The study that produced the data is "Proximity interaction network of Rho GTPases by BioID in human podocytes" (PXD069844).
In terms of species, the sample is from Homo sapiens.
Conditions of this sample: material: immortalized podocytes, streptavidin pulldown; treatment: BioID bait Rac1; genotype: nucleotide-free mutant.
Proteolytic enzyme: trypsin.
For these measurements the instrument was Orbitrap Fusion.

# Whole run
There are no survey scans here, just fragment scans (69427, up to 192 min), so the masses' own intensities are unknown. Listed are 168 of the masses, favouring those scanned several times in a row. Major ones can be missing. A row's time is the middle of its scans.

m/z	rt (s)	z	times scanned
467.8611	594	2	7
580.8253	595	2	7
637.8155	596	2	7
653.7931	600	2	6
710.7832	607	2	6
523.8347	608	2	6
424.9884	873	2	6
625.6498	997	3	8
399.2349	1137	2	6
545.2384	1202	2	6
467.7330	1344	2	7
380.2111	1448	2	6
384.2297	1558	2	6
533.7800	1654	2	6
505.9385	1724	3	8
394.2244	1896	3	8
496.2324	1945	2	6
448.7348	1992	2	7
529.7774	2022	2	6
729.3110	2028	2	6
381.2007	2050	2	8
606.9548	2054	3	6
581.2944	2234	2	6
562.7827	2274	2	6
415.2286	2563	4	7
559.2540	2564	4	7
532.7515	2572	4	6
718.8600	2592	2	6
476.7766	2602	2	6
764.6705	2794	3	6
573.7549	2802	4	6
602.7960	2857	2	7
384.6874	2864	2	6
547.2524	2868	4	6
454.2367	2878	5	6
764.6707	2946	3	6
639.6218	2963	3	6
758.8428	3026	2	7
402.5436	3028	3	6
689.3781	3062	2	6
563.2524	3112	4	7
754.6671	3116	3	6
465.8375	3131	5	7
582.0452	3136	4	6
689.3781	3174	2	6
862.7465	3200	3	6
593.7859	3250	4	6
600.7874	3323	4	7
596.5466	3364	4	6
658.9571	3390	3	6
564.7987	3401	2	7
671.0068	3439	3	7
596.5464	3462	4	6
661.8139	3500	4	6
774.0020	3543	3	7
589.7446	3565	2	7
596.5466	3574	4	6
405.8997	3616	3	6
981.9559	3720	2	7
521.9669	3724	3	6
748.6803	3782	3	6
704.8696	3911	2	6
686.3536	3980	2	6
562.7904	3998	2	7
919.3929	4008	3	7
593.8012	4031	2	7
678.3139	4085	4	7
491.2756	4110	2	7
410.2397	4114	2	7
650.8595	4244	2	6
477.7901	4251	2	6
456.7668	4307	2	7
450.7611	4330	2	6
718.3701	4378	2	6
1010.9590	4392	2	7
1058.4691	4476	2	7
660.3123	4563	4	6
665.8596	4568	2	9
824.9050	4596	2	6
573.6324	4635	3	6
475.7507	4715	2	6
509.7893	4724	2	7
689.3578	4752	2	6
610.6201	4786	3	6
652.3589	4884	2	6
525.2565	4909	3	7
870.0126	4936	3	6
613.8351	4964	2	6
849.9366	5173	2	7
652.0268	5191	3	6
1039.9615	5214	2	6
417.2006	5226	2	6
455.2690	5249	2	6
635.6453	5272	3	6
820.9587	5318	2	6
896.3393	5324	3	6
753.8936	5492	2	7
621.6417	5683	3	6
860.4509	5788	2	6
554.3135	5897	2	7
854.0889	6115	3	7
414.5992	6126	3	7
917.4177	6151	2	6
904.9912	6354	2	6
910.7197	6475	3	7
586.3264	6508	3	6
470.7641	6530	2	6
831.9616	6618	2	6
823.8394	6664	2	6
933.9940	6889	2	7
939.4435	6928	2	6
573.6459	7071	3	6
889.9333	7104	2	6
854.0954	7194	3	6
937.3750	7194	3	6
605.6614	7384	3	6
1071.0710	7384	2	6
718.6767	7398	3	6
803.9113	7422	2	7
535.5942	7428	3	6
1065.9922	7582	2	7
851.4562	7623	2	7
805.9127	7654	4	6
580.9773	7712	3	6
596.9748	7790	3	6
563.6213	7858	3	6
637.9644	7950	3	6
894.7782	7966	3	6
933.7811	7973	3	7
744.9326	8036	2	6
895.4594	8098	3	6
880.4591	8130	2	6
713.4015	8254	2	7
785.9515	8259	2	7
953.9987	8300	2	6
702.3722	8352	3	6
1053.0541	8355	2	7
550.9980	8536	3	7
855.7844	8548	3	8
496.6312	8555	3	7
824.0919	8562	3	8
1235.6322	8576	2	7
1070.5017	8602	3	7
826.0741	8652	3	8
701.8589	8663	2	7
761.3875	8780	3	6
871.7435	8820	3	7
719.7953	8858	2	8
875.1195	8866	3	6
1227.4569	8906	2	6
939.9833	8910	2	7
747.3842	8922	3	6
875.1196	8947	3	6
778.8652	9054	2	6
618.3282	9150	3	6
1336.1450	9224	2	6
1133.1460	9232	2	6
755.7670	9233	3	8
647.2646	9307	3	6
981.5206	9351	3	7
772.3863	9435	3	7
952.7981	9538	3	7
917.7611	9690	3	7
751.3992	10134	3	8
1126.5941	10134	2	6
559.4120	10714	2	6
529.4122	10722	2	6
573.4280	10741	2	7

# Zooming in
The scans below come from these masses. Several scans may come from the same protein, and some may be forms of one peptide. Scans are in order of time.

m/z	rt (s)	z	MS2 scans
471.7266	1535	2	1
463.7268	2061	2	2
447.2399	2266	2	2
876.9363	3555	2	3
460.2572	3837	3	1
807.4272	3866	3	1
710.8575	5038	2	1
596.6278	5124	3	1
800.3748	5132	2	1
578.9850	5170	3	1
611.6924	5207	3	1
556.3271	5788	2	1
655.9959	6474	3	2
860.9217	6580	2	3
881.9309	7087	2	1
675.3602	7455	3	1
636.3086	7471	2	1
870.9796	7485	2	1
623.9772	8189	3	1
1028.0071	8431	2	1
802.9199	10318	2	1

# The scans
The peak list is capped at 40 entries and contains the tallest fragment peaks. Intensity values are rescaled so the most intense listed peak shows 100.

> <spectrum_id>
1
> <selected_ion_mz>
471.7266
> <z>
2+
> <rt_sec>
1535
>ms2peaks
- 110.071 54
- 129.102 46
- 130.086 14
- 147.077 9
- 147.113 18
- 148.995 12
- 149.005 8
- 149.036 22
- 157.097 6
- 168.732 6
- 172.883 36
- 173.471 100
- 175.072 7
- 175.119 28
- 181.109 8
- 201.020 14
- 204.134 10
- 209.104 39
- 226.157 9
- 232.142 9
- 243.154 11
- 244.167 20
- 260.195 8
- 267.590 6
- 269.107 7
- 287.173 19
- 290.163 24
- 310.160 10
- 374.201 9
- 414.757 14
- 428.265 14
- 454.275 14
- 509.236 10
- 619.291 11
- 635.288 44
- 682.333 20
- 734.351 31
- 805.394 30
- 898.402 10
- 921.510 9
What each peak is:
110.071 immonium H
175.119 y1
181.109 a2
209.104 b2
290.163 b3-H2O
635.288 y5
734.351 y6
805.394 y7
Ranking:
#1 HAVPC(+58.01)TTR (confidence 0.95)

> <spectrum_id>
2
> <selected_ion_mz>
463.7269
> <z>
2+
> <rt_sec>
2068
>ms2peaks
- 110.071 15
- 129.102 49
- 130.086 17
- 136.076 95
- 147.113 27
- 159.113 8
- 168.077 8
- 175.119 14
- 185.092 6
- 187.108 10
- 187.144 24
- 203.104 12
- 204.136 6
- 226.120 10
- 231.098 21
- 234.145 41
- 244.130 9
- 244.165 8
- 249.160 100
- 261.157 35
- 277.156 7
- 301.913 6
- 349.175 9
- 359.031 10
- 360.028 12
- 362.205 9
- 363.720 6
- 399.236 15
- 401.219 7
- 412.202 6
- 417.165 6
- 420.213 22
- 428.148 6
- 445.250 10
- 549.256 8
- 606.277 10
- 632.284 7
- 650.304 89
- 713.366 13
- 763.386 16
What each peak is:
129.102 y1-H2O
130.086 y1-NH3
136.076 immonium Y
147.113 y1
203.104 TE-CO internal
231.098 TE internal
234.145 y2
249.160 a2
277.156 b2
349.175 y3
417.165 TEAD internal
420.213 y4
549.256 y5
632.284 y6-H2O
650.304 y6
763.386 y7
Ranking:
#1 YITEADSK (confidence 0.99)

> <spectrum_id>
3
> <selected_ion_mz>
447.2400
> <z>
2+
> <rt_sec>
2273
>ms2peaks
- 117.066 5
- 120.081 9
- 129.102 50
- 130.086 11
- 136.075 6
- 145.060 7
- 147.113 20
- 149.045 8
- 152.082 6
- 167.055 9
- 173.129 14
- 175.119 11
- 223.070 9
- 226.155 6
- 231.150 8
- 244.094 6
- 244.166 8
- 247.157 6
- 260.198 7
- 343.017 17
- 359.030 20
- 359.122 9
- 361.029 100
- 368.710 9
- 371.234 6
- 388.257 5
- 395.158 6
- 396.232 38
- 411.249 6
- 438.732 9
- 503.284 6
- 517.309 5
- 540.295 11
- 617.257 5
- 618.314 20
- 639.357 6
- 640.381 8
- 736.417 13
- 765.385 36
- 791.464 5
What each peak is:
120.081 immonium F
129.102 y1-H2O
130.086 y1-NH3
147.113 y1
260.198 y2
359.122 DDQ internal
371.234 y3-NH3
388.257 y3
438.732 p-NH3++
503.284 y4
617.257 b5-NH3
618.314 y5
765.385 y6
Ranking:
#1 KFDDQLK (confidence 0.99)

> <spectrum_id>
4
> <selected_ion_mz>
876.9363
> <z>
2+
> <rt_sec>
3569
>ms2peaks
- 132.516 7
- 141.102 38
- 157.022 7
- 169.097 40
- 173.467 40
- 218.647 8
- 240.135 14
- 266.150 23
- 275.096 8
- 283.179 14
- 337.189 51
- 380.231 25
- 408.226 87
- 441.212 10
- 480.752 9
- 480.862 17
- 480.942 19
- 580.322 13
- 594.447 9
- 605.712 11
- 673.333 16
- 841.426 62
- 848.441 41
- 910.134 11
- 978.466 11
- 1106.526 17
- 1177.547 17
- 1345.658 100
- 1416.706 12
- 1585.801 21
What each peak is:
141.102 a2
169.097 b2
240.135 PAA internal
266.150 b3
337.189 b4
380.231 a5
408.226 b5
580.322 y6
673.333 y14++
841.426 y18++
848.441 y9
1106.526 y11
1345.658 y14
1416.706 y15
Ranking:
#1 APPAAPAAEEPGNPGGPPR (confidence 0.99)

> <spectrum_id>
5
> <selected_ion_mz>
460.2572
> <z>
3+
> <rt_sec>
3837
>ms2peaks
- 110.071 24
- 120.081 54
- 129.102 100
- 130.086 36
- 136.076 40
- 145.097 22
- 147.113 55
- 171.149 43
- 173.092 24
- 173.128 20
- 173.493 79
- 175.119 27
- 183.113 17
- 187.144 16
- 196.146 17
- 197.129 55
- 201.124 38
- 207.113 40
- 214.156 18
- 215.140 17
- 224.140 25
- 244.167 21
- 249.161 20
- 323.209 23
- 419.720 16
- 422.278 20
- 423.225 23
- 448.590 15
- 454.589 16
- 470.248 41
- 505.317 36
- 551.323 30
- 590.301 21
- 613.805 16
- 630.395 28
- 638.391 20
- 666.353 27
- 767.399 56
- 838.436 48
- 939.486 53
What each peak is:
120.081 immonium F
129.102 y1-H2O
130.086 y1-NH3
145.097 TA-CO internal
147.113 y1
173.092 TA internal
173.128 VT-CO internal
183.113 VT-H2O internal
201.124 VT internal
214.156 a2
224.140 b2-H2O
323.209 b3-H2O
419.720 y7++
422.278 b4-H2O
423.225 y3
454.589 p-NH3+++
470.248 y8++
551.323 y4
666.353 y5
767.399 y6
838.436 y7
939.486 y8
Ranking:
#1 QLVVTATDKFEK (confidence 0.99)

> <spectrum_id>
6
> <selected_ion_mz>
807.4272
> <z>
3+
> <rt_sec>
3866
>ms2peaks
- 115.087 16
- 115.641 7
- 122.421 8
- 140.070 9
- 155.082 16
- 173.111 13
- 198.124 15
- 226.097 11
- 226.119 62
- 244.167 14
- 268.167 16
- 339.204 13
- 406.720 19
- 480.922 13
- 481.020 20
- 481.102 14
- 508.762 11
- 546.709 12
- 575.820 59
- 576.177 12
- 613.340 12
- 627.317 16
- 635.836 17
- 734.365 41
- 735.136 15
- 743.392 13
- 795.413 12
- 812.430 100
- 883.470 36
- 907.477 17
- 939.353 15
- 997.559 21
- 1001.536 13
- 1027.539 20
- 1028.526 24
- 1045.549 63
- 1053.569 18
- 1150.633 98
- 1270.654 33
What each peak is:
155.082 PG internal
198.124 PQ-CO internal
226.119 PQ internal
244.167 y2
268.167 PGL internal
339.204 PGLA internal
406.720 y7++
575.820 y11++
627.317 b13-NH3++
635.836 b13++
734.365 b8
795.413 y7-NH3
812.430 y7
883.470 y8
1027.539 b11-H2O
1028.526 b11-NH3
1045.549 b11
1053.569 y10
1150.633 y11
1270.654 b13
Ranking:
#1 APQAGAHTPLTPQPGLAPQQQSPK (confidence 0.90)

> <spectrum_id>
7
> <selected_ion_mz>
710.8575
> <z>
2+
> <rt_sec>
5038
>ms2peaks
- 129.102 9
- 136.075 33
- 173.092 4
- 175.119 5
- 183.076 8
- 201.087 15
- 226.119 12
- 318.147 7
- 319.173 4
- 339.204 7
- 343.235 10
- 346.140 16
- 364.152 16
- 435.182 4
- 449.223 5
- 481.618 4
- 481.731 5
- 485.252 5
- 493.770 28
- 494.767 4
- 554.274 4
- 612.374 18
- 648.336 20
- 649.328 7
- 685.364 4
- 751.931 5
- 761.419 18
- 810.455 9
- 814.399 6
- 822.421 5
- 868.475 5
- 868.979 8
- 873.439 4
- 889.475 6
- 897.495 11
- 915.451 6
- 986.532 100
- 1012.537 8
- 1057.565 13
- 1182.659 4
What each peak is:
136.075 immonium Y
173.092 a2
175.119 y1
183.076 b2-H2O
201.087 b2
226.119 PQ internal
319.173 y3
339.204 PQI internal
346.140 b3-H2O
364.152 b3
435.182 b4
485.252 y9-NH3++
493.770 y9++
648.336 y6
761.419 y7
889.475 y8
986.532 y9
1057.565 y10
Ranking:
#1 EAYAPQISLEGSR (confidence 0.99)

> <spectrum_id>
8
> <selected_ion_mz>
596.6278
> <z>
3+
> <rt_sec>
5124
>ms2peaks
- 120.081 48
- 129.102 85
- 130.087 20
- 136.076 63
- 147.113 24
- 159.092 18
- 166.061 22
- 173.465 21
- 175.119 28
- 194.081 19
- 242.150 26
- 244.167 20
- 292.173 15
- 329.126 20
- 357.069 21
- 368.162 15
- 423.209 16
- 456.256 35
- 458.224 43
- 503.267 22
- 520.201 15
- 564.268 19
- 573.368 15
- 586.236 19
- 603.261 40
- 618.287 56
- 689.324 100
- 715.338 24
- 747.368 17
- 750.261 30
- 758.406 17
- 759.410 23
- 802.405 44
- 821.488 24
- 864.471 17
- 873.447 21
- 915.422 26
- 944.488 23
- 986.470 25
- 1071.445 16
What each peak is:
120.081 b2-H2O++
175.119 y1
242.150 LQ internal
458.224 b8++
503.267 y4
586.236 b5-NH3
603.261 b5
618.287 y5
689.324 y6
802.405 y7
873.447 y8
915.422 b8
944.488 y9
986.470 b9
Ranking:
#1 KQC(+58.01)ANLQAAIADAEQR (confidence 0.99)

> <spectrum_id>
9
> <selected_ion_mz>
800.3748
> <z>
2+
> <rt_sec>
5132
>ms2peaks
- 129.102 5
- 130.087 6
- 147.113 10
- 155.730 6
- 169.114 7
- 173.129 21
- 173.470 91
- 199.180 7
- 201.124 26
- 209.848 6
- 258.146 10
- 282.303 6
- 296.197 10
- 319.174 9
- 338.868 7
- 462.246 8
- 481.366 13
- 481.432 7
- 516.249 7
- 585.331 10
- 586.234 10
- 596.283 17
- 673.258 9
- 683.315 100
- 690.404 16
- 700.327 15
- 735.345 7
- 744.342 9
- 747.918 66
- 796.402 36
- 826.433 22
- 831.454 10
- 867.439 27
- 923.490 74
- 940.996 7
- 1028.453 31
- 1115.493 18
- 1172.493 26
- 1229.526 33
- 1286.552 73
What each peak is:
173.129 a2
201.124 b2
258.146 SIG internal
296.197 b3-H2O
319.174 y3
596.283 y6
683.315 y7
700.327 y15++
796.402 y8
867.439 y9
1028.453 y10
1115.493 y11
1172.493 y12
1229.526 y13
1286.552 y14
Ranking:
#1 ISIGGGSC(+58.01)AISGGYGSR (confidence 0.99)

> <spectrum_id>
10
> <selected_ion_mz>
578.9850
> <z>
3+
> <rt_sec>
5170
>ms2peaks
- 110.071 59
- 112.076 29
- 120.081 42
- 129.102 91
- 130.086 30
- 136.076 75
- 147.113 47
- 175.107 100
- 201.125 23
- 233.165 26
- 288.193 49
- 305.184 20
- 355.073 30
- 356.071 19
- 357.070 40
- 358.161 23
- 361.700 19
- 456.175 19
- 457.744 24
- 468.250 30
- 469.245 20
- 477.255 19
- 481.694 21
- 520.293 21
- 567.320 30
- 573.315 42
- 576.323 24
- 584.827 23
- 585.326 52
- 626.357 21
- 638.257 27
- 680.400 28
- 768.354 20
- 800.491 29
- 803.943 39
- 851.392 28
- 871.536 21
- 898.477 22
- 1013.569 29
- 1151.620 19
What each peak is:
110.071 immonium H
129.102 y1-H2O
130.086 y1-NH3
136.076 immonium Y
147.113 y1
201.125 y2-NH3
305.184 y3
358.161 DEL internal
361.700 b6++
468.250 y4
567.320 y5
573.315 p-NH3+++
576.323 b10-NH3++
584.827 b10++
585.326 b5
680.400 y6
803.943 y14++
1013.569 y9
1151.620 b10-NH3
Ranking:
#1 KDELVHGYILVYSAK (confidence 0.99)

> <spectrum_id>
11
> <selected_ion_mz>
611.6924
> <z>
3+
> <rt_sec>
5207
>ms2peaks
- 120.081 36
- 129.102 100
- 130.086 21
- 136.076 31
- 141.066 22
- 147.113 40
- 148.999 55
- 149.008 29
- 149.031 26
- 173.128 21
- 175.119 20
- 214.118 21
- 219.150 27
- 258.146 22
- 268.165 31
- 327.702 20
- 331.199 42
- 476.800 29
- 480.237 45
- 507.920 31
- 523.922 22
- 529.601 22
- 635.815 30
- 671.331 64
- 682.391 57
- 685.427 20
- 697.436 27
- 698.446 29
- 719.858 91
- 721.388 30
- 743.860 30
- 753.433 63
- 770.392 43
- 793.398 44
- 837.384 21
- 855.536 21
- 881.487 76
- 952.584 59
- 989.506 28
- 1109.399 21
What each peak is:
129.102 y1-H2O
130.086 y1-NH3
147.113 y1
173.128 a2
268.165 PVA internal
331.199 y3
476.800 y9++
682.391 b6
685.427 y6
753.433 b7
855.536 y8
881.487 b8
952.584 y9
Ranking:
#1 SLREPVAQPGLLLQPSK (confidence 0.90)

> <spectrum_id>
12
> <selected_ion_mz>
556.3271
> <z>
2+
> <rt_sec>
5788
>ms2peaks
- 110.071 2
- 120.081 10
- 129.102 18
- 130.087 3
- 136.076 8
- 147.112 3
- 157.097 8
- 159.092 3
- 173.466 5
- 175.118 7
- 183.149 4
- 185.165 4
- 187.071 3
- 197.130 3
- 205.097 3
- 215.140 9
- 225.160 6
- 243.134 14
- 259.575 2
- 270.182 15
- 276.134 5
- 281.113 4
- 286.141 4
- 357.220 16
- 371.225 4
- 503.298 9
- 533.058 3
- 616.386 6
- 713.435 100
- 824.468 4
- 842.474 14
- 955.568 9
What each peak is:
129.102 a2
157.097 b2
175.118 y1
197.130 LT-H2O internal
215.140 LT internal
243.134 LE internal
270.182 b3
357.220 y6++
503.298 y4
616.386 y5
713.435 y6
824.468 y7-H2O
842.474 y7
955.568 y8
Ranking:
#1 GVLEPLTNLR (confidence 0.99)

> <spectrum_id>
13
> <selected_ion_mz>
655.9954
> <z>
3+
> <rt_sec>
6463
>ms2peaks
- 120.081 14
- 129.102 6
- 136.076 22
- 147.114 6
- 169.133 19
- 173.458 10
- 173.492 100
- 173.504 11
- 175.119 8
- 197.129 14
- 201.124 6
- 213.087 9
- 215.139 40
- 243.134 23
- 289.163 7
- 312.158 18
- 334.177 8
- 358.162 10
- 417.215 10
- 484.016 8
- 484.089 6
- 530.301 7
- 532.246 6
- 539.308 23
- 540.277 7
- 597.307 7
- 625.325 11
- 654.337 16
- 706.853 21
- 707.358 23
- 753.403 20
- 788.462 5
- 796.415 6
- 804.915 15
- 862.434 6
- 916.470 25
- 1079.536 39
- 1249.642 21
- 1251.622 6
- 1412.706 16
What each peak is:
136.076 immonium Y
169.133 PV-CO internal
175.119 y1
197.129 PV internal
213.087 DP internal
215.139 a2
243.134 b2
289.163 y2
312.158 DPV internal
334.177 YGI internal
358.162 b3
417.215 PVYG internal
530.301 PVYGI internal
539.308 y4
540.277 y8++
625.325 y10++
654.337 y5
706.853 y11++
707.358 y11++ isotope
753.403 y6
796.415 y13-NH3++
804.915 y13++
862.434 y14++
916.470 y7
1079.536 y8
1249.642 y10
1412.706 y11
Ranking:
#1 IEDPVYGIYYVDHINR (confidence 0.99)

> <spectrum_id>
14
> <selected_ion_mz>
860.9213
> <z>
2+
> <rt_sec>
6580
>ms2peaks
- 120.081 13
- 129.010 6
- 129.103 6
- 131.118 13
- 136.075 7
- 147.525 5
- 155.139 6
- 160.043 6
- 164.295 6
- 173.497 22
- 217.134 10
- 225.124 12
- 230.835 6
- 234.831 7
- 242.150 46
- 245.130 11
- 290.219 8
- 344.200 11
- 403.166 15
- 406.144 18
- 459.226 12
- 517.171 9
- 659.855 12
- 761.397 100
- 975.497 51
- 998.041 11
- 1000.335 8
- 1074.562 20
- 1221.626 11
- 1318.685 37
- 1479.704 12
What each peak is:
120.081 immonium F
136.075 immonium Y
217.134 PF-CO internal
225.124 b2-NH3
242.150 b2
245.130 PF internal
344.200 PFV internal
403.166 b3
406.144 C(+58.01)PF internal
459.226 PFVD internal
659.855 y12++
761.397 y7
975.497 y9
1074.562 y10
1221.626 y11
1318.685 y12
1479.704 y13
Ranking:
#1 LQC(+58.01)PFVDVPAGTYPR (confidence 0.90)

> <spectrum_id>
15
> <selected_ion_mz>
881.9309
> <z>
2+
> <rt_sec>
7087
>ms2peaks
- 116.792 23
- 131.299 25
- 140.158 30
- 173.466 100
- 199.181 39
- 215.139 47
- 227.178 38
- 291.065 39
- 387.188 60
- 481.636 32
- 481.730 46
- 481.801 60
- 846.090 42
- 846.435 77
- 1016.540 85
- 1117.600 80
What each peak is:
215.139 a2
387.188 TGID internal
846.435 y7
1016.540 y9
1117.600 y10
Ranking:
#1 EIC(+58.01)ELTGIDQSVLER (confidence 0.60)

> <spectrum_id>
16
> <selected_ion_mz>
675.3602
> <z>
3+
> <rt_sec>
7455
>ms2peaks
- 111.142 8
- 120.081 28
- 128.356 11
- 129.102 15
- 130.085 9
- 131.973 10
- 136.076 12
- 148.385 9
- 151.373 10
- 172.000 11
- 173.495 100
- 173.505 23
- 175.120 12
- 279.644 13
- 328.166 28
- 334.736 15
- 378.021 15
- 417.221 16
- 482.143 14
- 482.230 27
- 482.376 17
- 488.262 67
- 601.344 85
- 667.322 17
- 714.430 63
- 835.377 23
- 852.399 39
What each peak is:
120.081 immonium F
136.076 immonium Y
175.120 y1
417.221 y3
488.262 y4
601.344 y5
714.430 y6
835.377 b7-NH3
852.399 b7
Ranking:
#1 DKYM(+15.99)ANLPFTLILANQR (confidence 0.90)

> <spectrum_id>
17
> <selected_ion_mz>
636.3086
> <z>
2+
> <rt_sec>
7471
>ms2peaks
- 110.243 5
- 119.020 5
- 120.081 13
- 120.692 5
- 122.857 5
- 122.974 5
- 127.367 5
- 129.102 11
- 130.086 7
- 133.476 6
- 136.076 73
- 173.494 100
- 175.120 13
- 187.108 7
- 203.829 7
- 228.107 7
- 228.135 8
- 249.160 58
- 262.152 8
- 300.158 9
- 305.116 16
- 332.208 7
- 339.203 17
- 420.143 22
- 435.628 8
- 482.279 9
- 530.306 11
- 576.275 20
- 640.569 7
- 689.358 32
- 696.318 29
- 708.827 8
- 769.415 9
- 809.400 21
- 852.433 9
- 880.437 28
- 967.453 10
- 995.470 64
What each peak is:
120.081 immonium F
136.076 immonium Y
175.120 y1
228.135 LN internal
249.160 a2
300.158 LDA internal
696.318 y5
809.400 y6
880.437 y7
995.470 y8
Ranking:
#1 YLDALNVFC(+58.01)R (confidence 0.99)

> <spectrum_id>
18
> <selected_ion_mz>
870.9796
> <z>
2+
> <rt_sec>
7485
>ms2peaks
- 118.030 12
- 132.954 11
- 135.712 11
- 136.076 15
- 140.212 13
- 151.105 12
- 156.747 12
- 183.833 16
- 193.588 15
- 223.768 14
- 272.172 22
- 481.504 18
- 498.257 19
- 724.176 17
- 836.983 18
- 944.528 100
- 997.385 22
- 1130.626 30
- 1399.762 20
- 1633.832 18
What each peak is:
272.172 y2
944.528 y8
1130.626 y10
1399.762 y13
Ranking:
#1 ILDPTASVPSVFIEPR (confidence 0.90)

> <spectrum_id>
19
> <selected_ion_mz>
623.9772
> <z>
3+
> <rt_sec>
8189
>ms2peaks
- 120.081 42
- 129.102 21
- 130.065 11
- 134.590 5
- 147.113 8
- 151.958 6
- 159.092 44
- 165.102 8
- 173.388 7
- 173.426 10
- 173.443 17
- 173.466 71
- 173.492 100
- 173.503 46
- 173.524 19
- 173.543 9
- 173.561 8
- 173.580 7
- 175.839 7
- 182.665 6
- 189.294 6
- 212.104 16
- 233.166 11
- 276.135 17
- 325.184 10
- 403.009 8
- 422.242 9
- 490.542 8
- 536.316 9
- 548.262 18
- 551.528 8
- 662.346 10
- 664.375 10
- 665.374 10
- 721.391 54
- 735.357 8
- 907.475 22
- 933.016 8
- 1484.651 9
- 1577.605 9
What each peak is:
120.081 immonium F
129.102 y1-H2O
147.113 y1
159.092 immonium W
276.135 b2
422.242 y3
664.375 y5
721.391 y6
907.475 y7
Ranking:
#1 FQEFSPNLWGLEFQK (confidence 0.90)

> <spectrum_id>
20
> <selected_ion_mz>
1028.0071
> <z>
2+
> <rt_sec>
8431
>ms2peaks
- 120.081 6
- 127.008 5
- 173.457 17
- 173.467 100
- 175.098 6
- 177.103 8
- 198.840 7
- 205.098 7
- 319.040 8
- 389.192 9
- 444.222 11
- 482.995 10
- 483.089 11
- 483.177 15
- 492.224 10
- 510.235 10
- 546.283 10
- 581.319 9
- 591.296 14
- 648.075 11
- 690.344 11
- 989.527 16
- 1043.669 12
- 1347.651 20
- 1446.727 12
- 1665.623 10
What each peak is:
120.081 immonium F
177.103 a2
205.098 b2
492.224 b5-H2O
510.235 b5
591.296 b6-H2O
989.527 y8
1347.651 y12
1446.727 y13
Ranking:
#1 GFGFTVVGGDEPDEFLQIK (confidence 0.90)

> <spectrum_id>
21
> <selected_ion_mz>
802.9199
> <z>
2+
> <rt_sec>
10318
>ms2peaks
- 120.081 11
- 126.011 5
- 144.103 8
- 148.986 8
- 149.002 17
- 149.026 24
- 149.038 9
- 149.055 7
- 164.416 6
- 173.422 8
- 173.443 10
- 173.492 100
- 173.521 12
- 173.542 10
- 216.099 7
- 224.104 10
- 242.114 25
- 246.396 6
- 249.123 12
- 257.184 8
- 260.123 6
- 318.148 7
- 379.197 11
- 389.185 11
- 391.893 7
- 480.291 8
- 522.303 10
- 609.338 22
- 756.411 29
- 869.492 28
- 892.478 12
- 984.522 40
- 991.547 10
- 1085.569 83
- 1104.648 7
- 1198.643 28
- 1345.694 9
What each peak is:
120.081 immonium F
242.114 b3-H2O
249.123 TF internal
260.123 b3
389.185 b4-H2O
522.303 y4
609.338 y5
756.411 y6
869.492 y7
984.522 y8
1085.569 y9
1198.643 y10
1345.694 y11
Ranking:
#1 ASTFLTDLFSTVFR (confidence 0.99)

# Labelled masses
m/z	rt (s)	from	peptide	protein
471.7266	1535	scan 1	HAVPC(+58.01)TTR	MAGI1
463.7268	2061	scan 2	YITEADSK	ARHGAP5
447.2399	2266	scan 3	KFDDQLK	ARHGAP5
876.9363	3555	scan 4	APPAAPAAEEPGNPGGPPR	NHSL3
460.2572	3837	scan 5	QLVVTATDKFEK	ARHGAP5
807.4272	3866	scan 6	APQAGAHTPLTPQPGLAPQQQSPK	GARRE1
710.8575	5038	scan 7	EAYAPQISLEGSR	GARRE1
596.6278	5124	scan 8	KQC(+58.01)ANLQAAIADAEQR	KRT6A (or a close relative), a contaminant
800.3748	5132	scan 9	ISIGGGSC(+58.01)AISGGYGSR	KRT6A (or a close relative), a contaminant
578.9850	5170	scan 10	KDELVHGYILVYSAK	ARHGAP5
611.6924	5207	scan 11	SLREPVAQPGLLLQPSK	TANC1
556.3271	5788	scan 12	GVLEPLTNLR	TANC1
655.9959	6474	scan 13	IEDPVYGIYYVDHINR	MAGI1
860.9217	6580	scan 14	LQC(+58.01)PFVDVPAGTYPR	ARHGAP5
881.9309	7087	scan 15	EIC(+58.01)ELTGIDQSVLER (uncertain)	MYO1B, if the peptide is right
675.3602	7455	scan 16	DKYM(+15.99)ANLPFTLILANQR	ARHGAP5
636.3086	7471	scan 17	YLDALNVFC(+58.01)R	GARRE1
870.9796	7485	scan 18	ILDPTASVPSVFIEPR	KIAA1549
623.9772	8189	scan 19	FQEFSPNLWGLEFQK	EFNB2
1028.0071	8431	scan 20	GFGFTVVGGDEPDEFLQIK	MAGI1
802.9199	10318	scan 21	ASTFLTDLFSTVFR	GARRE1

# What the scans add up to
- Scans 1, 13 and 20: 3 peptides of Membrane-associated guanylate kinase, WW and PDZ domain-containing protein 1 (MAGI1, Q96QZ7). These scans cover residues 140-147, 368-383 and 481-499 of its 1491 residues.
- Scans 2, 3, 5, 10, 14 and 16: 6 peptides of Rho GTPase-activating protein 5 (ARHGAP5, Q13017). These scans cover residues 172-178, 267-278, 465-472, 688-704, 725-739 and 844-858 of its 1502 residues.
- Scans 6, 7, 17 and 21: 4 peptides of Granule associated Rac and RHOG effector protein 1 (GARRE1, O15063). These scans cover residues 83-106, 433-445 and 702-725 of its 1070 residues.
- Scans 8 and 9: 2 peptides of Keratin, type II cytoskeletal 6A (KRT6A, P02538), a common contaminant. These scans cover residues 70-86 and 400-415 of its 564 residues. Each could also come from a close relative.
- Scans 11 and 12: 2 peptides of Protein TANC1 (TANC1, Q9C0D5). These scans cover residues 568-577 and 1513-1529 of its 1861 residues.